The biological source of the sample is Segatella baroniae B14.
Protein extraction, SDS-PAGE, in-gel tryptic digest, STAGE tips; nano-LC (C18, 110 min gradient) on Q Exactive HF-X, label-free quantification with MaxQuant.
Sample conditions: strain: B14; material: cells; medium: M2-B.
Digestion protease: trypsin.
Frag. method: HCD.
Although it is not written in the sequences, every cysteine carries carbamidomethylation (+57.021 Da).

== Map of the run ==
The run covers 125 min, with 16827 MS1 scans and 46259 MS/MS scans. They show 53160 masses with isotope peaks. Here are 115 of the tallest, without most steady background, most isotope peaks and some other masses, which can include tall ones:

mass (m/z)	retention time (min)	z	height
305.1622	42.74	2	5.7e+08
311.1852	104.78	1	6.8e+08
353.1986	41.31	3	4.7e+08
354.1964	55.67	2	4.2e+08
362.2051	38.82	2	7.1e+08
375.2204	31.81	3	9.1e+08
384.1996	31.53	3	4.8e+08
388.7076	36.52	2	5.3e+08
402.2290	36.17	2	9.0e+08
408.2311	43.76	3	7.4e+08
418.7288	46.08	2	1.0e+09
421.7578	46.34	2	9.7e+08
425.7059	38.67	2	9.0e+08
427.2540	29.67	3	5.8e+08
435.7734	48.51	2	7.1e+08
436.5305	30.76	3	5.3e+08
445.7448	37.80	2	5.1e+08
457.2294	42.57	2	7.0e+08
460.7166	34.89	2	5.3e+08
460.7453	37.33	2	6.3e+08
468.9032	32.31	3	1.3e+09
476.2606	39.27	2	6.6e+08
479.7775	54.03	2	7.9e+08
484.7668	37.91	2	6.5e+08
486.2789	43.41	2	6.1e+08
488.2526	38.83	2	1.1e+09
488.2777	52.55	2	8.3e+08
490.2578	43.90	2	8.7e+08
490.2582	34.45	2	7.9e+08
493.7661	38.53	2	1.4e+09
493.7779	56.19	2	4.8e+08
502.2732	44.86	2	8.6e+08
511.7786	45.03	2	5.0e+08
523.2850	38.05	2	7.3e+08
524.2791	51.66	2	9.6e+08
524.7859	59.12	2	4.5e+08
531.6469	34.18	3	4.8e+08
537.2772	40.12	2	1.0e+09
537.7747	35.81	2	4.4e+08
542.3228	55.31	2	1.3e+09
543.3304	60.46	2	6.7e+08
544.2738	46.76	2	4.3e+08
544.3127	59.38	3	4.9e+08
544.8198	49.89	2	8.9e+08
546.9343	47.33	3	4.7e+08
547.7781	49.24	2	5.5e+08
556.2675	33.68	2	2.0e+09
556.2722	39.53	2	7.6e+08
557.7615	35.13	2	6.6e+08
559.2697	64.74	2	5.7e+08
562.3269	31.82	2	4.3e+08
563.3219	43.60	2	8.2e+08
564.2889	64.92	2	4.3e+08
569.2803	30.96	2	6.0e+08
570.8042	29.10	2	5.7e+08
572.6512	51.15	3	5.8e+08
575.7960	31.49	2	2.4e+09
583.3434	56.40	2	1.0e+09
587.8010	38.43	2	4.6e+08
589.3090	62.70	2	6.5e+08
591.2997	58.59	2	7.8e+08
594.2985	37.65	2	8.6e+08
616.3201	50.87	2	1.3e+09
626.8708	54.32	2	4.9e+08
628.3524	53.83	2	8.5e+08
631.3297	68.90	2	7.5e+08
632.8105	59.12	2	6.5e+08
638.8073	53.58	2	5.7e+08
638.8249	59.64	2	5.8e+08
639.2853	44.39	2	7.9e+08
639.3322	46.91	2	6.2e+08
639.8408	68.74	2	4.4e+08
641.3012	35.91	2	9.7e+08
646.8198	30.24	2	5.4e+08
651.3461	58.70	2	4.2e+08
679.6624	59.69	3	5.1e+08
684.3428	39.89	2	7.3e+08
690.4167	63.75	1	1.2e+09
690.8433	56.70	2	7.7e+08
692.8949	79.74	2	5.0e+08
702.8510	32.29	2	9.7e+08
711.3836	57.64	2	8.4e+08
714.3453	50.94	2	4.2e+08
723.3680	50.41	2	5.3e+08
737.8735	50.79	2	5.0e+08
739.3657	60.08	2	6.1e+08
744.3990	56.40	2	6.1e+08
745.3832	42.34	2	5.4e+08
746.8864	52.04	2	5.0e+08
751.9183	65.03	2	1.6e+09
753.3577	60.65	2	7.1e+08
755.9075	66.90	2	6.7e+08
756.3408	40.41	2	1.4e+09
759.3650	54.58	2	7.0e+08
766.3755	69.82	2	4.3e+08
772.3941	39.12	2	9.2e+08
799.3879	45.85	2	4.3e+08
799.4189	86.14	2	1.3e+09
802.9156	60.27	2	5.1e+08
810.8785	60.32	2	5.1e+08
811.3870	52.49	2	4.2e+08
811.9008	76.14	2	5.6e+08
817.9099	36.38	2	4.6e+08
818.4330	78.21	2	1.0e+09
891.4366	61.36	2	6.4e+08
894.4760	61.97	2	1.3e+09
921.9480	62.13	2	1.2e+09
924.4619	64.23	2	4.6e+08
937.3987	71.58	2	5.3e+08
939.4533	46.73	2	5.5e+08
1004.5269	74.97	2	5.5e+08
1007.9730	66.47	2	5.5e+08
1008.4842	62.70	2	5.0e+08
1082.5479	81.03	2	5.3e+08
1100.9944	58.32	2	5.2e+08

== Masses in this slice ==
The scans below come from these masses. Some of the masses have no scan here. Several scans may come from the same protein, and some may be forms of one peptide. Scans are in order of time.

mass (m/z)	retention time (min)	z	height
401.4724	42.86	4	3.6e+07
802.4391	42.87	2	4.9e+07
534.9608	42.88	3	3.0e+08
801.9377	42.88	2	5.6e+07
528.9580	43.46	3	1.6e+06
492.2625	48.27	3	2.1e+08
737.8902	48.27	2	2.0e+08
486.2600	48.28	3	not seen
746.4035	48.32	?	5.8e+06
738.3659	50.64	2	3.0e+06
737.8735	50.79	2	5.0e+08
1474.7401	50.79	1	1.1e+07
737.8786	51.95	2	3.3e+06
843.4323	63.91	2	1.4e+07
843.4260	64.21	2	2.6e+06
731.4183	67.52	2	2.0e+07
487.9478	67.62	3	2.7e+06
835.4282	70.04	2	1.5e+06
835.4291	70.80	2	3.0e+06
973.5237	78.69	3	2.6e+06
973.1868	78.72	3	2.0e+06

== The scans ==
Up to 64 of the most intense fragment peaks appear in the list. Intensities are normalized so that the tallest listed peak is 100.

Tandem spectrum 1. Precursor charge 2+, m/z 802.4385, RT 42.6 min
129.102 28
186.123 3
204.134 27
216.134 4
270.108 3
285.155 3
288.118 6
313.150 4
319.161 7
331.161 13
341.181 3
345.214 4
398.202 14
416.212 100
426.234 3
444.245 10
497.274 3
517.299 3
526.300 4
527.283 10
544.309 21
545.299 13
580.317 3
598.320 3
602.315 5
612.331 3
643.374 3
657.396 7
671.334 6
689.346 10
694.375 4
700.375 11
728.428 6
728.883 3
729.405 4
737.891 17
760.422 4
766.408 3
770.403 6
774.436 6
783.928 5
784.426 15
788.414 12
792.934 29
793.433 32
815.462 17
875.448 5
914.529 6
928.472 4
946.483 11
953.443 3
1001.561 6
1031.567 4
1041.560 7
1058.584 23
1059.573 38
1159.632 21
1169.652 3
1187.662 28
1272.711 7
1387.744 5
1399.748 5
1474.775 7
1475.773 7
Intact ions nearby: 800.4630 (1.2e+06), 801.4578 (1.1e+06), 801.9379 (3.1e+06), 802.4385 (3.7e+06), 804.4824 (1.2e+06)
Interpreted peaks: 204.13 is y2 | 319.16 is y3 | 416.21 is y4 | 544.31 is y5 | 657.40 is y6 | 728.43 is y7 | 815.46 is y8 | 914.53 is y9 | 1001.56 is y10 | 1058.58 is y11 | 1159.63 is y12 | 580.32 is y12²⁺ | 1272.71 is y13 | 1387.74 is y14 | 694.38 is y14²⁺ | 1474.78 is y15 | 737.89 is y15²⁺ | 216.13 is b2 | 331.16 is b3 | 444.25 is b4 | 545.30 is b5 | 602.32 is b6 | 689.35 is b7 | 788.41 is b8 | 875.45 is b9 | 946.48 is b10 | 1059.57 is b11 | 1187.66 is b12 | 1399.75 is b14 | 700.38 is b14²⁺ | 728.88 is b15²⁺ | 129.10 is y1-H2O | 186.12 is y2-H2O | 398.20 is y4-H2O | 526.30 is y5-H2O | 313.15 is b3-H2O | 426.23 is b4-H2O | 527.28 is b5-H2O | 671.33 is b7-H2O | 770.40 is b8-H2O | 928.47 is b10-H2O | 1041.56 is b11-H2O | 1169.65 is b12-H2O | 517.30 is a5 | 760.42 is a8 | 1031.57 is a11 | 792.93 is precursor-H2O²⁺ | 270.11 is internal PDG | 341.18 is internal KPD | 793.43 is precursor-H2O²⁺+i | 1475.77 is y15+i
Possible peptides:
1) KSDLTGSVSALKPDGK isolated at M+1 | very high, 99%

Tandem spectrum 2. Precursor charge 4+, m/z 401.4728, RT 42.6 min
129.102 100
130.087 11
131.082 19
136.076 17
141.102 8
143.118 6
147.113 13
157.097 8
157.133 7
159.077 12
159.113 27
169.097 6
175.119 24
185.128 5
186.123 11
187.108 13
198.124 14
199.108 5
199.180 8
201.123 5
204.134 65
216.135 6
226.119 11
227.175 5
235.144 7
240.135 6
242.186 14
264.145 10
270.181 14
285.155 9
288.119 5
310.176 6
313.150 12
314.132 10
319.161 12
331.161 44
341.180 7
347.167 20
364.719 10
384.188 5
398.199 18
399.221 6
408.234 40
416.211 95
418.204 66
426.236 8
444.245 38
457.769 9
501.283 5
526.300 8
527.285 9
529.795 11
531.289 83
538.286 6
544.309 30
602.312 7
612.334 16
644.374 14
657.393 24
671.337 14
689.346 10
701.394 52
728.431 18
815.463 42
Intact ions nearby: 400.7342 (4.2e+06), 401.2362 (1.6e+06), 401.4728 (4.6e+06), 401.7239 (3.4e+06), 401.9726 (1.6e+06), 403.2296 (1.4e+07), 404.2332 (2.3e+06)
Interpreted peaks: 147.11 is y1 | 204.13 is y2 | 319.16 is y3 | 416.21 is y4 | 544.31 is y5 | 657.39 is y6 | 728.43 is y7 | 364.72 is y7²⁺ | 815.46 is y8 | 408.23 is y8²⁺ | 457.77 is y9²⁺ | 501.28 is y10²⁺ | 529.80 is y11²⁺ | 216.14 is b2 | 331.16 is b3 | 444.25 is b4 | 602.31 is b6 | 689.35 is b7 | 129.10 is y1-H2O | 130.09 is y1-NH3 | 186.12 is y2-H2O | 187.11 is y2-NH3 | 398.20 is y4-H2O | 526.30 is y5-H2O | 198.12 is b2-H2O | 199.11 is b2-NH3 | 313.15 is b3-H2O | 314.13 is b3-NH3 | 426.24 is b4-H2O | 527.29 is b5-H2O | 264.15 is b5-H2O²⁺ | 671.34 is b7-H2O | 131.08 is internal TG-CO | 157.13 is internal AL-CO | 159.08 is internal TG | 185.13 is internal AL | 242.19 is internal LK | 341.18 is internal KPD
Possible peptides:
1) KSDLTGSVSALKPDGK | very high, 99%
Another precursor seems to contribute: VGILAGDR, charge 2, m/z 400.73; its peaks: 157.10 is b2 | 175.12 is y1 | 270.18 is b3 | 347.17 is y3 | 418.20 is y4 | 531.29 is y5 | 644.37 is y6 | 701.39 is y7

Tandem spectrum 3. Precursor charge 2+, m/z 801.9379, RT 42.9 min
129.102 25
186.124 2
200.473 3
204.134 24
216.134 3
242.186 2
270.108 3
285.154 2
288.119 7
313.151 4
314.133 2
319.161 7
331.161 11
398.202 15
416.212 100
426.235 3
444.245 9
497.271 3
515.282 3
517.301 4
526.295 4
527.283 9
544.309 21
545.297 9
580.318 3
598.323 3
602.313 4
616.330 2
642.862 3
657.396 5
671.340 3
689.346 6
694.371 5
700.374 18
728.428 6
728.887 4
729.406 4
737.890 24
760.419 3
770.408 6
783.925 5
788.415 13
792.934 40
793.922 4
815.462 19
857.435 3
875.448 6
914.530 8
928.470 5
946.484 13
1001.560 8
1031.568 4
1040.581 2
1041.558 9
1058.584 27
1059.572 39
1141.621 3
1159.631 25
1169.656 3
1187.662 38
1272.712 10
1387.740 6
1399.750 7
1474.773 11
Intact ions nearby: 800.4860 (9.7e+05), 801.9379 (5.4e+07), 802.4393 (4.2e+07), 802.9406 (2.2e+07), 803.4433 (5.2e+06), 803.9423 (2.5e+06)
Same neutral mass as scan 2, at another charge and at about the same time. Shared peaks include that scan's b7, y2, y3, y4, y5, y6, y7 and y8.
Interpreted peaks: 204.13 is y2 | 319.16 is y3 | 416.21 is y4 | 544.31 is y5 | 657.40 is y6 | 728.43 is y7 | 815.46 is y8 | 914.53 is y9 | 1001.56 is y10 | 1058.58 is y11 | 1159.63 is y12 | 580.32 is y12²⁺ | 1272.71 is y13 | 1387.74 is y14 | 694.37 is y14²⁺ | 1474.77 is y15 | 737.89 is y15²⁺ | 216.13 is b2 | 331.16 is b3 | 444.25 is b4 | 545.30 is b5 | 602.31 is b6 | 689.35 is b7 | 788.42 is b8 | 875.45 is b9 | 946.48 is b10 | 1059.57 is b11 | 1187.66 is b12 | 642.86 is b13²⁺ | 1399.75 is b14 | 700.37 is b14²⁺ | 728.89 is b15²⁺ | 129.10 is y1-H2O | 186.12 is y2-H2O | 398.20 is y4-H2O | 526.30 is y5-H2O | 1040.58 is y11-H2O | 1141.62 is y12-H2O | 313.15 is b3-H2O | 314.13 is b3-NH3 | 426.24 is b4-H2O | 527.28 is b5-H2O | 671.34 is b7-H2O | 770.41 is b8-H2O | 857.44 is b9-H2O | 928.47 is b10-H2O | 1041.56 is b11-H2O | 1169.66 is b12-H2O | 517.30 is a5 | 760.42 is a8 | 1031.57 is a11 | 792.93 is precursor-H2O²⁺ | 242.19 is internal LK | 270.11 is internal PDG
Possible peptides:
1) KSDLTGSVSALKPDGK | very high, 99%

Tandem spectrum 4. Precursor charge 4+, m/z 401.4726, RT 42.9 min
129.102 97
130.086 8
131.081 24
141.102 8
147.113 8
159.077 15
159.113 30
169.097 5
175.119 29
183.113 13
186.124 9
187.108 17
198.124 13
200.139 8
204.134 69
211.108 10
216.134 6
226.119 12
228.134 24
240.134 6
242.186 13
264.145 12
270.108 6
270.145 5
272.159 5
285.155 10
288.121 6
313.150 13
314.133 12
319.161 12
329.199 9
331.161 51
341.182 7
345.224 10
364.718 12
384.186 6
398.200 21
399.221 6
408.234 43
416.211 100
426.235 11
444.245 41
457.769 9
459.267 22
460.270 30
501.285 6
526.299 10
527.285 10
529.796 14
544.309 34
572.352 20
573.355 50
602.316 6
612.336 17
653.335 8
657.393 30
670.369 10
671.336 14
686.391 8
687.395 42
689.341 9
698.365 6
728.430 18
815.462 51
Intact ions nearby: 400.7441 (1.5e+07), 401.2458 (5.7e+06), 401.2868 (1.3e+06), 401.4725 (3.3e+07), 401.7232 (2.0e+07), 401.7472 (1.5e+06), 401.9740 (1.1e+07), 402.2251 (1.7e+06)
Same neutral mass as scan 3, in a different charge state and at about the same time. The peaks in common include scan 3's b7, y2, y3, y4, y5, y6, y7 and y8.
Interpreted peaks: 147.11 is y1 | 204.13 is y2 | 319.16 is y3 | 416.21 is y4 | 544.31 is y5 | 657.39 is y6 | 329.20 is y6²⁺ | 728.43 is y7 | 364.72 is y7²⁺ | 815.46 is y8 | 408.23 is y8²⁺ | 457.77 is y9²⁺ | 501.29 is y10²⁺ | 529.80 is y11²⁺ | 216.13 is b2 | 331.16 is b3 | 444.25 is b4 | 602.32 is b6 | 689.34 is b7 | 129.10 is y1-H2O | 130.09 is y1-NH3 | 186.12 is y2-H2O | 187.11 is y2-NH3 | 398.20 is y4-H2O | 526.30 is y5-H2O | 198.12 is b2-H2O | 313.15 is b3-H2O | 314.13 is b3-NH3 | 426.24 is b4-H2O | 527.29 is b5-H2O | 264.15 is b5-H2O²⁺ | 671.34 is b7-H2O | 131.08 is internal TG-CO | 159.08 is internal TG | 242.19 is internal LK | 270.11 is internal PDG | 272.16 is internal LTG | 341.18 is internal KPD
Possible peptides:
1) KSDLTGSVSALKPDGK | very high, 99%
Another precursor seems to contribute: LNINAVR, charge 2, m/z 400.24; its peaks: 175.12 is y1 | 228.13 is b2 | 345.22 is y3 | 459.27 is y4 | 572.35 is y5 | 686.39 is y6

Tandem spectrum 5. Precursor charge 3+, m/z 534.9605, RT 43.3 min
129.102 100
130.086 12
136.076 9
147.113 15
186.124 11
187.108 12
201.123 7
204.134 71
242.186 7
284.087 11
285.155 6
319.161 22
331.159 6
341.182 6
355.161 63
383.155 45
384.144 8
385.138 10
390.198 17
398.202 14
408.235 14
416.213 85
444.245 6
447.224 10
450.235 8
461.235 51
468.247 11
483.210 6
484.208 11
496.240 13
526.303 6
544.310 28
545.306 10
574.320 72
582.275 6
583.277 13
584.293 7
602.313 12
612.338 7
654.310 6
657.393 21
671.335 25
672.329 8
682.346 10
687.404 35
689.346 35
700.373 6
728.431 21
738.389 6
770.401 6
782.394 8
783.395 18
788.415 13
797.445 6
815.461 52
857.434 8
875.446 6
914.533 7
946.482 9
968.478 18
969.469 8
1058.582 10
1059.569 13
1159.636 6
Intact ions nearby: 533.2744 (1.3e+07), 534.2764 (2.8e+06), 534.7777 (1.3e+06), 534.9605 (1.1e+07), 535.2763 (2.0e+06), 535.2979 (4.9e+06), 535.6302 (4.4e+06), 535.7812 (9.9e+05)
The same neutral mass as scan 3, in a different charge state and at about the same time. Shared peaks include that scan's y4, y5, y6, y7, y8, y9, y11 and y12.
Interpreted peaks: 147.11 is y1 | 204.13 is y2 | 319.16 is y3 | 416.21 is y4 | 544.31 is y5 | 657.39 is y6 | 728.43 is y7 | 815.46 is y8 | 408.24 is y8²⁺ | 914.53 is y9 | 1058.58 is y11 | 1159.64 is y12 | 331.16 is b3 | 444.25 is b4 | 602.31 is b6 | 689.35 is b7 | 788.42 is b8 | 875.45 is b9 | 946.48 is b10 | 1059.57 is b11 | 700.37 is b14²⁺ | 129.10 is y1-H2O | 130.09 is y1-NH3 | 186.12 is y2-H2O | 187.11 is y2-NH3 | 398.20 is y4-H2O | 526.30 is y5-H2O | 797.45 is y8-H2O | 671.34 is b7-H2O | 770.40 is b8-H2O | 857.43 is b9-H2O | 574.32 is a6 | 242.19 is internal LK | 341.18 is internal KPD
Possible peptides:
1) KSDLTGSVSALKPDGK | very high, 99%

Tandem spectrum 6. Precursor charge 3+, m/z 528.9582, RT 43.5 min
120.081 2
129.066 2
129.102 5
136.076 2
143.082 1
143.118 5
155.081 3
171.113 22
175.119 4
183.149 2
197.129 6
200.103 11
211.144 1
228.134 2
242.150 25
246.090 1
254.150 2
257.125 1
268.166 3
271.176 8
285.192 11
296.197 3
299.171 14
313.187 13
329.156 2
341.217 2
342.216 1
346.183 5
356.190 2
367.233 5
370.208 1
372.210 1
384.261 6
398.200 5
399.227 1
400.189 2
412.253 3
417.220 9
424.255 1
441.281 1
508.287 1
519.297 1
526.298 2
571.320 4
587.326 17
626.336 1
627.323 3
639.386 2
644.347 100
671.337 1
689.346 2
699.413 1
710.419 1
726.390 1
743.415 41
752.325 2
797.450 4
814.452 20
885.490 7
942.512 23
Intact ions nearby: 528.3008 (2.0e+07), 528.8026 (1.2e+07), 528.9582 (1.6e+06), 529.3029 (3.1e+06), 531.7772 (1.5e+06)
Interpreted peaks: none made
Possible peptides: unknown

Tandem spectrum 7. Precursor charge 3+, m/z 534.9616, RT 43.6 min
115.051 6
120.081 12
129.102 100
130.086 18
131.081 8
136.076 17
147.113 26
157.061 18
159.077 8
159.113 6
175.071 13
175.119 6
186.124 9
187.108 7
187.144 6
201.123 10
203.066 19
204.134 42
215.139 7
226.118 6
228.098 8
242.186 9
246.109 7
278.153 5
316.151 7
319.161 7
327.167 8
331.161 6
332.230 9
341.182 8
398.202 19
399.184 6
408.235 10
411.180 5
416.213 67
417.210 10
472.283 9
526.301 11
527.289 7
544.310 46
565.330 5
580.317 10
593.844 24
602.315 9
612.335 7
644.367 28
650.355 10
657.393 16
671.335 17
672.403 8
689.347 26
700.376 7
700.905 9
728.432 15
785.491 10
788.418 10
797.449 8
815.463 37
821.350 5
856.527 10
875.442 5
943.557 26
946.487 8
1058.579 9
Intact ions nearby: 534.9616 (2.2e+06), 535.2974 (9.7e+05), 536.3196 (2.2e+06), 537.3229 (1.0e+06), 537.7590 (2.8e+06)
The same neutral mass as scan 2, in a different charge state. Shared peaks include scan 2's y2, y3, y4, y5, y6, y7, y8 and y8²⁺.
Interpreted peaks: 147.11 is y1 | 204.13 is y2 | 319.16 is y3 | 416.21 is y4 | 544.31 is y5 | 657.39 is y6 | 728.43 is y7 | 815.46 is y8 | 408.24 is y8²⁺ | 1058.58 is y11 | 580.32 is y12²⁺ | 331.16 is b3 | 602.32 is b6 | 689.35 is b7 | 788.42 is b8 | 875.44 is b9 | 946.49 is b10 | 700.38 is b14²⁺ | 129.10 is y1-H2O | 130.09 is y1-NH3 | 186.12 is y2-H2O | 187.11 is y2-NH3 | 398.20 is y4-H2O | 399.18 is y4-NH3 | 526.30 is y5-H2O | 797.45 is y8-H2O | 671.34 is b7-H2O | 131.08 is internal TG-CO | 159.08 is internal TG | 175.07 is internal SD-CO | 187.14 is internal LT-CO | 203.07 is internal SD | 215.14 is internal LT | 228.10 is internal TGS-H2O | 242.19 is internal LK | 246.11 is internal TGS | 316.15 is internal SDL | 341.18 is internal KPD
Possible peptides:
1) KSDLTGSVSALKPDGK | very high, 99%

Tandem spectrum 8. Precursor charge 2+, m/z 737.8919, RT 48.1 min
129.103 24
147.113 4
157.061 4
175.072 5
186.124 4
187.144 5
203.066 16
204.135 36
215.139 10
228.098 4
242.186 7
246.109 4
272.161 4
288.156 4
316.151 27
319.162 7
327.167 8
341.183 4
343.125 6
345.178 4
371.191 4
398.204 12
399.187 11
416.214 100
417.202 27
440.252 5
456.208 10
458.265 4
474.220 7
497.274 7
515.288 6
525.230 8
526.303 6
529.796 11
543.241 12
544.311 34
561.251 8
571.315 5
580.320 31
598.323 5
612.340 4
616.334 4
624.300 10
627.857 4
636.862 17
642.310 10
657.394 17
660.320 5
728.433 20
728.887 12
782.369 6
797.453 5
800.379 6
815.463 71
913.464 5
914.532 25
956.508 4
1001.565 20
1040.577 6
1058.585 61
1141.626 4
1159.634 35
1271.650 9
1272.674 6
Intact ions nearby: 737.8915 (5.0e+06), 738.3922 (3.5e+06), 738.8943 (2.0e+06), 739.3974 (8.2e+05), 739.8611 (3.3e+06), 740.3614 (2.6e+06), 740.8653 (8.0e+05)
Compared with scan 5, this peptide measures about 128.09 Da lighter. Recurring here: that scan's y4, y5, y6, y7, y8, y9, y11 and y12. Moved by the same mass: that scan's b3 to 203.07 (b2 here), b4 to 316.15 (b3 here), b6 to 474.22 (b5 here), b7 to 561.25 (b6 here), b8 to 660.32 (b7 here).
Interpreted peaks: 147.11 is y1 | 204.14 is y2 | 319.16 is y3 | 416.21 is y4 | 544.31 is y5 | 657.39 is y6 | 728.43 is y7 | 815.46 is y8 | 914.53 is y9 | 1001.57 is y10 | 1058.59 is y11 | 529.80 is y11²⁺ | 1159.63 is y12 | 580.32 is y12²⁺ | 636.86 is y13²⁺ | 203.07 is b2 | 316.15 is b3 | 417.20 is b4 | 474.22 is b5 | 561.25 is b6 | 660.32 is b7 | 1271.65 is b13 | 129.10 is y1-H2O | 186.12 is y2-H2O | 398.20 is y4-H2O | 526.30 is y5-H2O | 797.45 is y8-H2O | 1040.58 is y11-H2O | 1141.63 is y12-H2O | 571.32 is y12-H2O²⁺ | 627.86 is y13-H2O²⁺ | 399.19 is b4-H2O | 456.21 is b5-H2O | 543.24 is b6-H2O | 642.31 is b7-H2O | 800.38 is b9-H2O | 913.46 is b10-H2O | 175.07 is a2 | 288.16 is a3 | 728.89 is precursor-H2O²⁺ | 187.14 is internal LT-CO | 215.14 is internal LT | 228.10 is internal TGS-H2O | 242.19 is internal LK | 246.11 is internal TGS | 272.16 is internal LTG | 341.18 is internal KPD | 345.18 is internal TGSV
Possible peptides:
1) SDLTGSVSALKPDGK | very high, 99%

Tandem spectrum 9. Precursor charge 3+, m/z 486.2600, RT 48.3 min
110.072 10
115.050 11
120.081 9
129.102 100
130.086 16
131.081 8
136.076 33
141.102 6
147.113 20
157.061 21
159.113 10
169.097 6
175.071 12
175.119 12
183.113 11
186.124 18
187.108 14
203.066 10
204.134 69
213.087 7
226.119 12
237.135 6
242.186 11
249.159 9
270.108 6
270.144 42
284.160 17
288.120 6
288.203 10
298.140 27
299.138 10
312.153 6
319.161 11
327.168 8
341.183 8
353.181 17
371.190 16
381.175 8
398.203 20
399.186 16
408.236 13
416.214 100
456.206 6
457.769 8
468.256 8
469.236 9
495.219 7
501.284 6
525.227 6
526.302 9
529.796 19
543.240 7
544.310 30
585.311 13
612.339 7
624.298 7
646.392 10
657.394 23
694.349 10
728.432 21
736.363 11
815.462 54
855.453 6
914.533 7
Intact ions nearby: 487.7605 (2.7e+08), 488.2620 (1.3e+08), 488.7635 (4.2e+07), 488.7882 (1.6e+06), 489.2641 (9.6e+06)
Against scan 8, this peptide measures about 18.01 Da lighter. Shared peaks include scan 8's y3, y4, y5, y6, y7, y8, y9 and y11²⁺. Shifted by that mass: that scan's b4 to 399.19, b5 to 456.21, b6 to 543.24.
Interpreted peaks: 147.11 is y1 | 204.13 is y2 | 319.16 is y3 | 416.21 is y4 | 544.31 is y5 | 657.39 is y6 | 728.43 is y7 | 815.46 is y8 | 408.24 is y8²⁺ | 914.53 is y9 | 457.77 is y9²⁺ | 501.28 is y10²⁺ | 529.80 is y11²⁺ | 203.07 is b2 | 399.19 is b4 | 456.21 is b5 | 543.24 is b6 | 129.10 is y1-H2O | 130.09 is y1-NH3 | 186.12 is y2-H2O | 187.11 is y2-NH3 | 398.20 is y4-H2O | 526.30 is y5-H2O | 298.14 is b3-H2O | 381.18 is b4-H2O | 525.23 is b6-H2O | 624.30 is b7-H2O | 175.07 is a2 | 371.19 is a4 | 213.09 is internal PD | 242.19 is internal LK | 270.11 is internal PDG | 312.15 is internal DLT[-18.0106] | 327.17 is internal T[-18.0106]GSV | 341.18 is internal KPD
Possible peptides:
1) SDLT[-18.0106]GSVSALKPDGK | low, 60%
2) SD[-18.0106]LTGSVSALKPDGK | very low, 15%
3) S[-18.0106]DLTGSVSALKPDGK | very low, 10%

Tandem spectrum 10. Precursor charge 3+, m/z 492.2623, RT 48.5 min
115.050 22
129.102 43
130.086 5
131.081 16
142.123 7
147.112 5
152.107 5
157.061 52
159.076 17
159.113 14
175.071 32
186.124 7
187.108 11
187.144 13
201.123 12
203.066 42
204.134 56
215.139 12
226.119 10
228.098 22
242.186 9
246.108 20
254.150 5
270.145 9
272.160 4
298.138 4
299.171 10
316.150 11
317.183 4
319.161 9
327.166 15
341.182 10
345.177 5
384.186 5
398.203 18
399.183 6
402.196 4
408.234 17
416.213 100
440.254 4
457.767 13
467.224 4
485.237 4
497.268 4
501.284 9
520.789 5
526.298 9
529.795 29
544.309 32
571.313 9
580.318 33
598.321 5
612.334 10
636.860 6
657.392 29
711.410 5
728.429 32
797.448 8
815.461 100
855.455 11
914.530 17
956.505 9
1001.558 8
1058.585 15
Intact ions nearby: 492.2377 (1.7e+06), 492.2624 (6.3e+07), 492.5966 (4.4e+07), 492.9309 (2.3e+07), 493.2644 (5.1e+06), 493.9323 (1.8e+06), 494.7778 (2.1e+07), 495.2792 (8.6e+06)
The same neutral mass as scan 8, in a different charge state and at about the same time. Shared peaks include that scan's y7, y8, y9, y10, y11, y11²⁺, y12²⁺ and y13²⁺.
Interpreted peaks: 147.11 is y1 | 204.13 is y2 | 319.16 is y3 | 416.21 is y4 | 544.31 is y5 | 657.39 is y6 | 728.43 is y7 | 815.46 is y8 | 408.23 is y8²⁺ | 914.53 is y9 | 457.77 is y9²⁺ | 1001.56 is y10 | 501.28 is y10²⁺ | 1058.59 is y11 | 529.80 is y11²⁺ | 580.32 is y12²⁺ | 636.86 is y13²⁺ | 203.07 is b2 | 316.15 is b3 | 129.10 is y1-H2O | 130.09 is y1-NH3 | 186.12 is y2-H2O | 187.11 is y2-NH3 | 398.20 is y4-H2O | 526.30 is y5-H2O | 797.45 is y8-H2O | 520.79 is y11-H2O²⁺ | 571.31 is y12-H2O²⁺ | 298.14 is b3-H2O | 399.18 is b4-H2O | 175.07 is a2 | 131.08 is internal TG-CO | 159.08 is internal TG | 187.14 is internal LT-CO | 215.14 is internal LT | 228.10 is internal TGS-H2O | 242.19 is internal LK | 246.11 is internal TGS | 254.15 is internal LTG-H2O | 272.16 is internal LTG | 341.18 is internal KPD | 345.18 is internal TGSV
Possible peptides:
1) SDLTGSVSALKPDGK | very high, 99%

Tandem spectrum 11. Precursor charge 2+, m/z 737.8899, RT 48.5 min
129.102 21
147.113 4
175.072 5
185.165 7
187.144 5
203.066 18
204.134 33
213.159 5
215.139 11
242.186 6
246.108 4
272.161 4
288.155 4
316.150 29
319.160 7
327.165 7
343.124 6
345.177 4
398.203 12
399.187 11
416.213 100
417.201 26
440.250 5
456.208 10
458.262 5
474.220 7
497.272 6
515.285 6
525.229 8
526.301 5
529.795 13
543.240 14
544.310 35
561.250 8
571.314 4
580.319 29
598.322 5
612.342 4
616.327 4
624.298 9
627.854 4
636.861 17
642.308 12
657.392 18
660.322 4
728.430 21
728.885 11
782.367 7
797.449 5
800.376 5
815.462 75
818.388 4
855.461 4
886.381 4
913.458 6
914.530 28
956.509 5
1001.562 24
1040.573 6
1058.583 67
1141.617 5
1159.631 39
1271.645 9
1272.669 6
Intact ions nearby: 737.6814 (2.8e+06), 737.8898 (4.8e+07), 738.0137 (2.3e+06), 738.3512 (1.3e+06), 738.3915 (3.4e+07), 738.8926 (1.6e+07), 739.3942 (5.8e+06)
Same neutral mass as scan 10, at another charge and at about the same time. Shared peaks include that scan's y7, y8, y9, y10, y11, y11²⁺, y12²⁺ and y13²⁺.
Interpreted peaks: 147.11 is y1 | 204.13 is y2 | 319.16 is y3 | 416.21 is y4 | 544.31 is y5 | 657.39 is y6 | 728.43 is y7 | 815.46 is y8 | 914.53 is y9 | 1001.56 is y10 | 1058.58 is y11 | 529.80 is y11²⁺ | 1159.63 is y12 | 580.32 is y12²⁺ | 636.86 is y13²⁺ | 203.07 is b2 | 316.15 is b3 | 417.20 is b4 | 474.22 is b5 | 561.25 is b6 | 660.32 is b7 | 818.39 is b9 | 1271.65 is b13 | 129.10 is y1-H2O | 398.20 is y4-H2O | 526.30 is y5-H2O | 797.45 is y8-H2O | 1040.57 is y11-H2O | 1141.62 is y12-H2O | 571.31 is y12-H2O²⁺ | 627.85 is y13-H2O²⁺ | 399.19 is b4-H2O | 456.21 is b5-H2O | 543.24 is b6-H2O | 642.31 is b7-H2O | 800.38 is b9-H2O | 913.46 is b10-H2O | 175.07 is a2 | 288.16 is a3 | 728.89 is precursor-H2O²⁺ | 187.14 is internal LT-CO | 215.14 is internal LT | 242.19 is internal LK | 246.11 is internal TGS | 272.16 is internal LTG | 345.18 is internal TGSV
Possible peptides:
1) SDLTGSVSALKPDGK | very high, 99%

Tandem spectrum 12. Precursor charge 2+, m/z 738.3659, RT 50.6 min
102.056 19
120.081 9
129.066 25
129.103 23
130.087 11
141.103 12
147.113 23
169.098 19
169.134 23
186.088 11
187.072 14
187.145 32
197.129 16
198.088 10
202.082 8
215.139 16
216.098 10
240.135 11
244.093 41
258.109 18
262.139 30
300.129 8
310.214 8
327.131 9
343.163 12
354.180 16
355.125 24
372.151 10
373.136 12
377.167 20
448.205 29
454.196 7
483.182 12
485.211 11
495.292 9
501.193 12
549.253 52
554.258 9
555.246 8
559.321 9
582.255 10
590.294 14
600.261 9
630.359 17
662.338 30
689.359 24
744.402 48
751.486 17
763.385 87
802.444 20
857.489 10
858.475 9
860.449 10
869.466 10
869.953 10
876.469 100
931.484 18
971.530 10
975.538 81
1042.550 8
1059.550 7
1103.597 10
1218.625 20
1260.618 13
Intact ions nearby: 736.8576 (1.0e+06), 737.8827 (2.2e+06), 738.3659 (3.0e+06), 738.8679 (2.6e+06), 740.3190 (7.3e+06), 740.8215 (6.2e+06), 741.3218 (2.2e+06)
Interpreted peaks: 147.11 is y1 | 262.14 is y2 | 377.17 is y3 | 448.21 is y4 | 549.25 is y5 | 662.34 is y6 | 763.39 is y7 | 876.47 is y8 | 975.54 is y9 | 1103.60 is y10 | 1218.63 is y11 | 129.07 is b2 | 258.11 is b3 | 373.14 is b4 | 501.19 is b5 | 600.26 is b6 | 129.10 is y1-H2O | 130.09 is y1-NH3 | 355.13 is b4-H2O | 483.18 is b5-H2O | 582.26 is b6-H2O | 187.07 is internal GE | 187.15 is internal IT-CO | 197.13 is internal IT-H2O | 215.14 is internal IT | 216.10 is internal N[+0.9840]Q-CO | 244.09 is internal N[+0.9840]Q | 343.16 is internal N[+0.9840]QV | 102.06 is imm(E)
Possible peptides:
1) AGEN[+0.9840]QVITLTADDK | very high, 99%

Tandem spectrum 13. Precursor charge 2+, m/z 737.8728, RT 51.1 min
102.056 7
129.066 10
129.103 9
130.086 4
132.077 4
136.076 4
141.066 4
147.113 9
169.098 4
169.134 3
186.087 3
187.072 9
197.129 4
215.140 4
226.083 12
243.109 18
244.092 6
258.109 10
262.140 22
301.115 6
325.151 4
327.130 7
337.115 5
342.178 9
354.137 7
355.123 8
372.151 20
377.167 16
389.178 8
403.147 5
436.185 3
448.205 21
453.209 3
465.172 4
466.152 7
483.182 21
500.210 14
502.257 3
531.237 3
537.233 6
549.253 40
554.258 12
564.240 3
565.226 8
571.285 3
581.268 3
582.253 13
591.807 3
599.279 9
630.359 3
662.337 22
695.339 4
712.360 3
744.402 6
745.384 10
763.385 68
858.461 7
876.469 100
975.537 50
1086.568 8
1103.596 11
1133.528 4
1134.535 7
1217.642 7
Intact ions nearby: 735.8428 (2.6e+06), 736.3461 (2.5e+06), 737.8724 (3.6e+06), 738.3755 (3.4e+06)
Compared with scan 12, this peptide measures about 0.99 Da lighter. The peaks in common include scan 12's y3, y4, y5, y6, y7, y8, y9 and y10. Shifted by that mass: scan 12's b4 to 372.15, b5 to 500.21, b6 to 599.28, y11 to 1217.64.
Interpreted peaks: 147.11 is y1 | 262.14 is y2 | 377.17 is y3 | 448.21 is y4 | 549.25 is y5 | 662.34 is y6 | 763.39 is y7 | 876.47 is y8 | 975.54 is y9 | 1103.60 is y10 | 1217.64 is y11 | 129.07 is b2 | 258.11 is b3 | 372.15 is b4 | 500.21 is b5 | 599.28 is b6 | 712.36 is b7 | 129.10 is y1-H2O | 130.09 is y1-NH3 | 531.24 is y5-H2O | 858.46 is y8-H2O | 1086.57 is y10-NH3 | 354.14 is b4-H2O | 355.12 is b4-NH3 | 483.18 is b5-NH3 | 581.27 is b6-H2O | 582.25 is b6-NH3 | 695.34 is b7-NH3 | 571.29 is a6 | 187.07 is internal GE | 197.13 is internal IT-H2O | 215.14 is internal IT | 226.08 is internal EN-H2O | 243.11 is internal NQ | 244.09 is internal EN | 301.12 is internal GEN | 342.18 is internal NQV | 403.15 is internal TADD | 102.06 is imm(E)
Possible peptides:
1) AGENQVITLTADDK | very high, 99%

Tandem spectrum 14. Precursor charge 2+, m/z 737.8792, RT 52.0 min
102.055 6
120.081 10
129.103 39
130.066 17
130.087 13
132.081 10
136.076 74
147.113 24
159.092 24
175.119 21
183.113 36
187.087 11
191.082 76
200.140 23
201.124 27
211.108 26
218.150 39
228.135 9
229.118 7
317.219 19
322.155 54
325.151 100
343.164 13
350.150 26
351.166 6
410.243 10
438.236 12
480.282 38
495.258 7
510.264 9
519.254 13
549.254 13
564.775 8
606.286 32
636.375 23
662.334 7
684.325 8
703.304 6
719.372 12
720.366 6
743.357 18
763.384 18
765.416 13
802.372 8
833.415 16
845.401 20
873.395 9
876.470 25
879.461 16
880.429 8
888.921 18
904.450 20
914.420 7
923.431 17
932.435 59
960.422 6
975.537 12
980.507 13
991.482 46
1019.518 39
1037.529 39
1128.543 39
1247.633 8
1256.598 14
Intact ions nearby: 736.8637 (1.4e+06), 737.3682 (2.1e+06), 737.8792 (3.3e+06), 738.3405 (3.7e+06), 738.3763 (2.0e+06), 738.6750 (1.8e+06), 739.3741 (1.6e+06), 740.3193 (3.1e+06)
Same precursor as scan 13. Recurring here: scan 13's y1, y5, y6, y7, y8 and y9.
Interpreted peaks: 147.11 is y1 | 549.25 is y5 | 662.33 is y6 | 763.38 is y7 | 876.47 is y8 | 975.54 is y9 | 129.10 is y1-H2O | 130.09 is y1-NH3 | 102.06 is imm(E)
Possible peptides:
1) AGENQVITLTADDK | high, 90%

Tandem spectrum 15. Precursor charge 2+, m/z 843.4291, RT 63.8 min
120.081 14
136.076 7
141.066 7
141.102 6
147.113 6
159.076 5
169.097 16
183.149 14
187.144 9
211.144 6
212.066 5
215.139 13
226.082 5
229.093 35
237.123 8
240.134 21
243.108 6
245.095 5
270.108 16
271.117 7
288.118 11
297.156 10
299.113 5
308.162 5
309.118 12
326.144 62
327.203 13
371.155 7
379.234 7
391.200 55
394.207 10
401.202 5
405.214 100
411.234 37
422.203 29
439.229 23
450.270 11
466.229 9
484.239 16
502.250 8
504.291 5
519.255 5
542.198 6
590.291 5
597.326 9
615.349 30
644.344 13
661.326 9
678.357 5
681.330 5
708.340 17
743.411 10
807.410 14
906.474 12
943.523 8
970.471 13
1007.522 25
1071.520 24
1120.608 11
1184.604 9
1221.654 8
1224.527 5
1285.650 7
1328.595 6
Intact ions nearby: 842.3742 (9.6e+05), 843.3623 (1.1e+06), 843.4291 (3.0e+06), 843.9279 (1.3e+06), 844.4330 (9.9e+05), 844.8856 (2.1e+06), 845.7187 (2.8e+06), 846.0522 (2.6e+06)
Interpreted peaks: 147.11 is y1 | 391.20 is y3 | 708.34 is y6 | 807.41 is y7 | 970.47 is y8 | 1071.52 is y9 | 1184.60 is y10 | 1285.65 is y11 | 159.08 is b2 | 288.12 is b3 | 401.20 is b4 | 502.25 is b5 | 327.20 is y3-CH4SO | 644.34 is y6-CH4SO | 743.41 is y7-CH4SO | 906.47 is y8-CH4SO | 1007.52 is y9-CH4SO | 1120.61 is y10-CH4SO | 1221.65 is y11-CH4SO | 141.07 is b2-H2O | 270.11 is b3-H2O | 484.24 is b5-H2O | 597.33 is b6-H2O | 136.08 is imm(Y)
Possible peptides:
1) GTELTITYVGM[+15.9949]IPM[+15.9949]K | very high, 99%

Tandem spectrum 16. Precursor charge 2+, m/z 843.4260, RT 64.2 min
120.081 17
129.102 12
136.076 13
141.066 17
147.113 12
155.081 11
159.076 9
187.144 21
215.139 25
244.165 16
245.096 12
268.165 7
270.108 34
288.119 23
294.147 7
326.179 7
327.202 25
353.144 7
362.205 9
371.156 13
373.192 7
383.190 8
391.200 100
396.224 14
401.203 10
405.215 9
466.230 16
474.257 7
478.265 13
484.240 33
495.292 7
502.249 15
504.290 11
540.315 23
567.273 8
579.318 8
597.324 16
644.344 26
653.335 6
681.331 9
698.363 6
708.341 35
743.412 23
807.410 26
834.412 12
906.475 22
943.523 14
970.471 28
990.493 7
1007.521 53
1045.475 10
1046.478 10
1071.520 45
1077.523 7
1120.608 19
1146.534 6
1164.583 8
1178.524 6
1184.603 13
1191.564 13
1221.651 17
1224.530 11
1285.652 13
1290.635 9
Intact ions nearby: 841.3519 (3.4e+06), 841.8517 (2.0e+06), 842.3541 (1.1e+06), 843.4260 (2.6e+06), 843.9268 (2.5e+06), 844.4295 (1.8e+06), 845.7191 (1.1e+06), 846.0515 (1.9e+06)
The same precursor as scan 15 and at about the same time. The peaks in common include that scan's y1, y3, y6, y7, y8, y9, y10 and y11.
Interpreted peaks: 147.11 is y1 | 294.15 is y2 | 391.20 is y3 | 708.34 is y6 | 807.41 is y7 | 970.47 is y8 | 1071.52 is y9 | 1184.60 is y10 | 1285.65 is y11 | 159.08 is b2 | 288.12 is b3 | 401.20 is b4 | 502.25 is b5 | 129.10 is y1-H2O | 327.20 is y3-CH4SO | 373.19 is y3-H2O | 644.34 is y6-CH4SO | 743.41 is y7-CH4SO | 906.48 is y8-CH4SO | 1007.52 is y9-CH4SO | 1120.61 is y10-CH4SO | 1221.65 is y11-CH4SO | 141.07 is b2-H2O | 270.11 is b3-H2O | 383.19 is b4-H2O | 484.24 is b5-H2O | 597.32 is b6-H2O | 474.26 is a5 | 187.14 is internal LT-CO | 215.14 is internal LT | 245.10 is internal PM[+15.9949] | 136.08 is imm(Y)
Possible peptides:
1) GTELTITYVGM[+15.9949]IPM[+15.9949]K | very high, 99%

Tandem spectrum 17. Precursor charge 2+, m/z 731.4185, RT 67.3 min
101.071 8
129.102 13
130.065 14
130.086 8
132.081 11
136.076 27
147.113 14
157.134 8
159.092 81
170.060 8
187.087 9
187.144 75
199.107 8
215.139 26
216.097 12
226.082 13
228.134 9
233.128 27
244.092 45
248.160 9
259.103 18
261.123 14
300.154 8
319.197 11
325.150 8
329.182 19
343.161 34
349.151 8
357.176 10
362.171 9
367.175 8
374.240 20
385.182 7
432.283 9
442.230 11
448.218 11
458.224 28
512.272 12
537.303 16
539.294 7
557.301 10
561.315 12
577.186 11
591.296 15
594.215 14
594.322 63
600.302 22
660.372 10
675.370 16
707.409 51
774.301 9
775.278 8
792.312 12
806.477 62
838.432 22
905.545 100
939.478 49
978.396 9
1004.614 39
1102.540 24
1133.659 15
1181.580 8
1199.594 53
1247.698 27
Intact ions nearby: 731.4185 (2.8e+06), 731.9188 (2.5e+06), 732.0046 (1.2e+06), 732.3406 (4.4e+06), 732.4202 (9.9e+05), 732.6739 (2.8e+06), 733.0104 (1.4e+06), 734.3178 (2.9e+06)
Interpreted peaks: 147.11 is y1 | 374.24 is y4 | 537.30 is y5 | 594.32 is y6 | 707.41 is y7 | 806.48 is y8 | 905.55 is y9 | 1004.61 is y10 | 1133.66 is y11 | 1247.70 is y12 | 215.14 is b2 | 329.18 is b3 | 458.22 is b4 | 129.10 is y1-H2O | 130.09 is y1-NH3 | 187.14 is a2 | 216.10 is internal NE-CO | 226.08 is internal NE-H2O | 228.13 is internal LN | 244.09 is internal NE | 325.15 is internal NEV-H2O | 343.16 is internal NEV | 349.15 is internal GYGA | 357.18 is internal LNE | 442.23 is internal NEVV | 136.08 is imm(Y)
Possible peptides:
1) TLNEVVVIGYGAVK | very high, 99%

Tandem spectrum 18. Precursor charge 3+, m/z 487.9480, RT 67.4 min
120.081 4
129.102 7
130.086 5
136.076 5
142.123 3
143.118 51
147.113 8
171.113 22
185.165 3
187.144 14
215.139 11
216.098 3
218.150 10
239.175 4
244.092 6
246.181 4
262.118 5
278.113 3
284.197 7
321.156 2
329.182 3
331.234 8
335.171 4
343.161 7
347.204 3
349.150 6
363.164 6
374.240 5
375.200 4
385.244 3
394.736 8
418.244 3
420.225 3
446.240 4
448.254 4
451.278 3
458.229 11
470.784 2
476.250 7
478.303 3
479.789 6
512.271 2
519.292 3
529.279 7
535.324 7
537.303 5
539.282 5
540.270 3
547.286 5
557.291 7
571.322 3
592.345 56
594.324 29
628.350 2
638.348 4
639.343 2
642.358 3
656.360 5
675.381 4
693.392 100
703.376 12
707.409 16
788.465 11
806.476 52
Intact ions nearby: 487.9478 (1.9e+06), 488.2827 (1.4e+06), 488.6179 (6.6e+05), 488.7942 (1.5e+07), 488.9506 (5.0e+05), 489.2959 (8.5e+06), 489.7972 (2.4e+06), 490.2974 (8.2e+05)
Same neutral mass as scan 17, in a different charge state and at about the same time. Recurring here: scan 17's b3, b4, y1, y4, y5, y6, y7 and y8.
Interpreted peaks: 147.11 is y1 | 246.18 is y2 | 374.24 is y4 | 537.30 is y5 | 594.32 is y6 | 707.41 is y7 | 806.48 is y8 | 215.14 is b2 | 329.18 is b3 | 458.23 is b4 | 557.29 is b5 | 656.36 is b6 | 129.10 is y1-H2O | 130.09 is y1-NH3 | 539.28 is b5-H2O | 540.27 is b5-NH3 | 638.35 is b6-H2O | 187.14 is a2 | 278.11 is internal GYG | 343.16 is internal NEV | 349.15 is internal GYGA | 136.08 is imm(Y)
Possible peptides:
1) TLNEVVVIGYGAVK | very high, 99%
Another precursor seems to contribute: GLLTGGFLAK, charge 2, m/z 488.79; its peaks: 171.11 is b2 | 218.15 is y2 | 284.20 is b3 | 331.23 is y3 | 385.24 is b4 | 478.30 is y4 | 535.32 is y5 | 592.35 is y6 | 693.39 is y7

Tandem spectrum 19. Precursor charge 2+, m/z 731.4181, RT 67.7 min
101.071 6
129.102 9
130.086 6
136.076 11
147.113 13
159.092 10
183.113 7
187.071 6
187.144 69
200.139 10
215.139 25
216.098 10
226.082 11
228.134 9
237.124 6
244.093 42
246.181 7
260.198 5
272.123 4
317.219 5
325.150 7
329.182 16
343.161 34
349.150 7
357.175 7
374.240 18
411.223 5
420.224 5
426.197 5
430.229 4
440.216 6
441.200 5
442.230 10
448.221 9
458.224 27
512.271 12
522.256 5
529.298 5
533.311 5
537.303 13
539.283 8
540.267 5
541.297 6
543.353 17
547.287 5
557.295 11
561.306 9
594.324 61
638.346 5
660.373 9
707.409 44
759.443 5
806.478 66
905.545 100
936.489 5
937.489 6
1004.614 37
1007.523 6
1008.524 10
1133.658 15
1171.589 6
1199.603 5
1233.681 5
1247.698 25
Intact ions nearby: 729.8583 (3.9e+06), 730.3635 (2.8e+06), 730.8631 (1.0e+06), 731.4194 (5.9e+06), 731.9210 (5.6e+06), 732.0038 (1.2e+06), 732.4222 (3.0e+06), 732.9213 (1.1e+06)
Same neutral mass as scan 18, in a different charge state and at about the same time. The peaks in common include scan 18's b5, y1, y2, y4, y5, y6, y7 and y8.
Interpreted peaks: 147.11 is y1 | 246.18 is y2 | 317.22 is y3 | 374.24 is y4 | 537.30 is y5 | 594.32 is y6 | 707.41 is y7 | 806.48 is y8 | 905.55 is y9 | 1004.61 is y10 | 1133.66 is y11 | 1247.70 is y12 | 215.14 is b2 | 329.18 is b3 | 458.22 is b4 | 557.30 is b5 | 129.10 is y1-H2O | 130.09 is y1-NH3 | 440.22 is b4-H2O | 441.20 is b4-NH3 | 539.28 is b5-H2O | 540.27 is b5-NH3 | 638.35 is b6-H2O | 187.14 is a2 | 430.23 is a4 | 529.30 is a5 | 200.14 is internal LN-CO | 216.10 is internal NE-CO | 226.08 is internal NE-H2O | 228.13 is internal LN | 244.09 is internal NE | 325.15 is internal NEV-H2O | 343.16 is internal NEV | 349.15 is internal GYGA | 357.18 is internal LNE | 442.23 is internal NEVV | 136.08 is imm(Y)
Possible peptides:
1) TLNEVVVIGYGAVK | very high, 99%

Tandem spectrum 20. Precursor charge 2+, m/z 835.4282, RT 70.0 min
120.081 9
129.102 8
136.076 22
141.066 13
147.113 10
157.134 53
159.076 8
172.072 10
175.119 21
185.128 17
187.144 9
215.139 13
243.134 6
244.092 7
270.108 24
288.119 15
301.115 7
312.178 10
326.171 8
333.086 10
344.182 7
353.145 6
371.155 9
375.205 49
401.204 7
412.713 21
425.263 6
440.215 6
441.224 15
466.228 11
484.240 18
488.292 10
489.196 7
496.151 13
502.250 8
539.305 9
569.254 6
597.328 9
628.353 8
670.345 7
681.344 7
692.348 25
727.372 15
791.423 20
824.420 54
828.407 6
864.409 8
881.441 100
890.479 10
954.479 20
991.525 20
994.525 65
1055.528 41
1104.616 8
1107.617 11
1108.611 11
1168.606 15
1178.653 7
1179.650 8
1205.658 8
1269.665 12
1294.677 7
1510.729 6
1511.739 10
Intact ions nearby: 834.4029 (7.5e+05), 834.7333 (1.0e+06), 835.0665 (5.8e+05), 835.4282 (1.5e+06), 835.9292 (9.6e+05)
Compared with scan 16, the neutral mass is about 16.00 Da lighter. The peaks in common include scan 16's b2, b3, b4, b5 and y1. Shifted by that mass: that scan's y3 to 375.21, y6 to 692.35, y7 to 791.42, y8 to 954.48, y9 to 1055.53.
Interpreted peaks: 147.11 is y1 | 375.21 is y3 | 488.29 is y4 | 692.35 is y6 | 791.42 is y7 | 954.48 is y8 | 1055.53 is y9 | 1168.61 is y10 | 1269.67 is y11 | 159.08 is b2 | 288.12 is b3 | 401.20 is b4 | 502.25 is b5 | 129.10 is y1-H2O | 628.35 is y6-CH4SO | 890.48 is y8-CH4SO | 991.53 is y9-CH4SO | 1104.62 is y10-CH4SO | 1205.66 is y11-CH4SO | 141.07 is b2-H2O | 270.11 is b3-H2O | 484.24 is b5-H2O | 597.33 is b6-H2O | 326.17 is internal TEL-H2O | 344.18 is internal TEL | 136.08 is imm(Y)
Possible peptides:
1) GTELTITYVGM[+15.9949]IPMK | very high, 99%

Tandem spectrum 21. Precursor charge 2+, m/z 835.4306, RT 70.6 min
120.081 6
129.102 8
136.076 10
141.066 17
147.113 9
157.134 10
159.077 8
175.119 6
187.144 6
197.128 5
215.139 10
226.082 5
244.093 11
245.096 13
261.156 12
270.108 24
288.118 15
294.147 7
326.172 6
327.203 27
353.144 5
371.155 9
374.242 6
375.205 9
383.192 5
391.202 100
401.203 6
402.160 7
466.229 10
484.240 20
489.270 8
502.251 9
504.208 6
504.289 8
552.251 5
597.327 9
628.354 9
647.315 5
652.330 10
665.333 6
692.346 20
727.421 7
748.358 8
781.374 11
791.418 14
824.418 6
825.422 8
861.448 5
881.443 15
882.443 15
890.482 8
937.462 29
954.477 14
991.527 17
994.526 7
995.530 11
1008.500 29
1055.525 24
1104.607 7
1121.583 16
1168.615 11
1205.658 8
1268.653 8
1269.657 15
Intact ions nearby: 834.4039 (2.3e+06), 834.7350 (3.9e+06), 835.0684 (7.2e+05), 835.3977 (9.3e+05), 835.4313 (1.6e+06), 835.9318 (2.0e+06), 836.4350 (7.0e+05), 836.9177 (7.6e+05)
The same precursor as scan 20. A modification may sit on another residue here, which would move the fragments between the two sites. The peaks in common include that scan's b5, y1, y6, y7, y8, y9, y10 and y11.
Interpreted peaks: 147.11 is y1 | 294.15 is y2 | 391.20 is y3 | 504.29 is y4 | 692.35 is y6 | 791.42 is y7 | 954.48 is y8 | 1055.53 is y9 | 1168.62 is y10 | 1269.66 is y11 | 159.08 is b2 | 288.12 is b3 | 401.20 is b4 | 502.25 is b5 | 129.10 is y1-H2O | 327.20 is y3-CH4SO | 727.42 is y7-CH4SO | 890.48 is y8-CH4SO | 937.46 is y8-NH3 | 991.53 is y9-CH4SO | 1104.61 is y10-CH4SO | 1205.66 is y11-CH4SO | 141.07 is b2-H2O | 270.11 is b3-H2O | 383.19 is b4-H2O | 484.24 is b5-H2O | 597.33 is b6-H2O | 187.14 is internal LT-CO | 197.13 is internal LT-H2O | 215.14 is internal LT | 245.10 is internal PM[+15.9949] | 136.08 is imm(Y)
Possible peptides:
1) GTELTITYVGMIPM[+15.9949]K | very high, 99%
Another precursor seems to contribute: GTNEFLAGVEYDINK, charge 2, m/z 835.40; its peaks: 261.16 is y2 | 374.24 is y3 | 402.16 is b4 | 489.27 is y4 | 652.33 is y5 | 781.37 is y6 | 1008.50 is y9 | 1121.58 is y10 | 1268.65 is y11

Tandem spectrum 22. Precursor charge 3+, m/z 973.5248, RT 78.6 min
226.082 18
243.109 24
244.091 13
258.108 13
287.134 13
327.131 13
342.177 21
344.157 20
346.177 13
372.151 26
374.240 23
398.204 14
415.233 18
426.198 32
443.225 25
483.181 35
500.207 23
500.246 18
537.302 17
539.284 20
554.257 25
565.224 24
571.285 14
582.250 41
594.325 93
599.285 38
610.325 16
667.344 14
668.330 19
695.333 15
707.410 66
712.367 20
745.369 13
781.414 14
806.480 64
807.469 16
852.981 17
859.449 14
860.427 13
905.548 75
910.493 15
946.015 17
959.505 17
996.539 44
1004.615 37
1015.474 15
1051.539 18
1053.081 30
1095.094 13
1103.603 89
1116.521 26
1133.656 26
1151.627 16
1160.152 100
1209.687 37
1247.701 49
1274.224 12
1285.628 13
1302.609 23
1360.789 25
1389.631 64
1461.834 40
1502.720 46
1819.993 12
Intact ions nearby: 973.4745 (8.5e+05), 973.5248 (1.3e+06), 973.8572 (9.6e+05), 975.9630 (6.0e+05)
Interpreted peaks: 374.24 is y4 | 537.30 is y5 | 594.33 is y6 | 707.41 is y7 | 806.48 is y8 | 905.55 is y9 | 1004.62 is y10 | 1133.66 is y11 | 1247.70 is y12 | 1360.79 is y13 | 1461.83 is y14 | 852.98 is y16²⁺ | 1819.99 is y17 | 910.49 is y17²⁺ | 946.02 is y18²⁺ | 996.54 is y19²⁺ | 1053.08 is y20²⁺ | 1103.60 is y21²⁺ | 1160.15 is y22²⁺ | 1209.69 is y23²⁺ | 258.11 is b3 | 372.15 is b4 | 500.21 is b5 | 599.29 is b6 | 712.37 is b7 | 1095.09 is y21-NH3²⁺ | 1151.63 is y22-NH3²⁺ | 483.18 is b5-NH3 | 582.25 is b6-NH3 | 695.33 is b7-NH3 | 344.16 is a4 | 571.29 is a6 | 243.11 is internal NQ | 342.18 is internal NQV
Possible peptides:
1) AGENQVITLTADDKTLNEVVVIGYGAVK isolated at M+1 | very high, 99%

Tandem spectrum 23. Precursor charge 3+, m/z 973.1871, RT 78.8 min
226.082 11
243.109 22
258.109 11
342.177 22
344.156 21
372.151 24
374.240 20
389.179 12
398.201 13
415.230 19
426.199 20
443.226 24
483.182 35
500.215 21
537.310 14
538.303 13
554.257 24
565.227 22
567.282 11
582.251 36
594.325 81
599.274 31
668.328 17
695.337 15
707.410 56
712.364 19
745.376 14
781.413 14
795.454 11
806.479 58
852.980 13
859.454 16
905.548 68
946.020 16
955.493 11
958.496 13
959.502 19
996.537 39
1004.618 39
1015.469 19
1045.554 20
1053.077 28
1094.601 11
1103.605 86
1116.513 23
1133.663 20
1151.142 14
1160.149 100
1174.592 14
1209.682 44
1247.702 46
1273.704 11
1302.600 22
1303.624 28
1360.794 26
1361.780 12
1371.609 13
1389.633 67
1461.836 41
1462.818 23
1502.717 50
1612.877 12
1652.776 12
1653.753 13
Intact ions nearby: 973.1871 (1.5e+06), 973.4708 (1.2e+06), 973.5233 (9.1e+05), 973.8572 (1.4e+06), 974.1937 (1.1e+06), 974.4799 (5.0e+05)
Against scan 13, this peptide measures about 1442.81 Da heavier. The peaks in common include scan 13's b3, b4, b5, b6 and b7.
Interpreted peaks: 374.24 is y4 | 537.31 is y5 | 594.33 is y6 | 707.41 is y7 | 806.48 is y8 | 905.55 is y9 | 1004.62 is y10 | 1133.66 is y11 | 1247.70 is y12 | 1360.79 is y13 | 1461.84 is y14 | 852.98 is y16²⁺ | 946.02 is y18²⁺ | 996.54 is y19²⁺ | 1053.08 is y20²⁺ | 1103.61 is y21²⁺ | 1160.15 is y22²⁺ | 1209.68 is y23²⁺ | 1273.70 is y24²⁺ | 258.11 is b3 | 372.15 is b4 | 500.22 is b5 | 599.27 is b6 | 712.36 is b7 | 1094.60 is y21-H2O²⁺ | 1151.14 is y22-H2O²⁺ | 483.18 is b5-NH3 | 582.25 is b6-NH3 | 695.34 is b7-NH3 | 344.16 is a4 | 243.11 is internal NQ | 342.18 is internal NQV
Possible peptides:
1) AGENQVITLTADDKTLNEVVVIGYGAVK | very high, 99%

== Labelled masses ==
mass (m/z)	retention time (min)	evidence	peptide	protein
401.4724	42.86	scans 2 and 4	KSDLTGSVSALKPDGK	Outer membrane protein (D8DXY3)
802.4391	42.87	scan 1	KSDLTGSVSALKPDGK isolated at M+1	Outer membrane protein (D8DXY3)
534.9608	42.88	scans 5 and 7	KSDLTGSVSALKPDGK	Outer membrane protein (D8DXY3)
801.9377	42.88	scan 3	KSDLTGSVSALKPDGK	Outer membrane protein (D8DXY3)
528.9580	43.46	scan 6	unlabelled	-
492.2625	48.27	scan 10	SDLTGSVSALKPDGK	Outer membrane protein (D8DXY3)
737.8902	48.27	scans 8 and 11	SDLTGSVSALKPDGK	Outer membrane protein (D8DXY3)
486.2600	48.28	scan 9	SDLT[-18.0106]GSVSALKPDGK (site uncertain)	Outer membrane protein (D8DXY3)
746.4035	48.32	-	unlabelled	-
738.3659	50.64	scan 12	AGEN[+0.9840]QVITLTADDK	Outer membrane protein (D8DXY3)
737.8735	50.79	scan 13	AGENQVITLTADDK	Outer membrane protein (D8DXY3)
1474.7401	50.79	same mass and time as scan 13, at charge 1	AGENQVITLTADDK	Outer membrane protein (D8DXY3)
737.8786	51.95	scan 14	AGENQVITLTADDK	Outer membrane protein (D8DXY3)
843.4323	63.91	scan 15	GTELTITYVGM[+15.9949]IPM[+15.9949]K	Outer membrane protein (D8DXY3)
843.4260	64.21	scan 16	GTELTITYVGM[+15.9949]IPM[+15.9949]K	Outer membrane protein (D8DXY3)
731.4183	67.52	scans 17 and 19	TLNEVVVIGYGAVK	Outer membrane protein (D8DXY3)
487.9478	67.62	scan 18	TLNEVVVIGYGAVK	Outer membrane protein (D8DXY3)
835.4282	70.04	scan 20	GTELTITYVGM[+15.9949]IPMK	Outer membrane protein (D8DXY3)
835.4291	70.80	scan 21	GTELTITYVGMIPM[+15.9949]K	Outer membrane protein (D8DXY3)
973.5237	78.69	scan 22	AGENQVITLTADDKTLNEVVVIGYGAVK isolated at M+1	Outer membrane protein (D8DXY3)
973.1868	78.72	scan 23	AGENQVITLTADDKTLNEVVVIGYGAVK	Outer membrane protein (D8DXY3)

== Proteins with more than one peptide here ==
- Scans 1, 2, 3, 4, 5, 7, 8, 9, 10, 11, 12, 13, 14, 15, 16, 17, 18, 19, 20, 21, 22 and 23: 6 peptides of Outer membrane protein (PBR_0332, D8DXY3, Segatella baroniae). These scans cover residues 72-86 and 89-132 of its 1030 residues.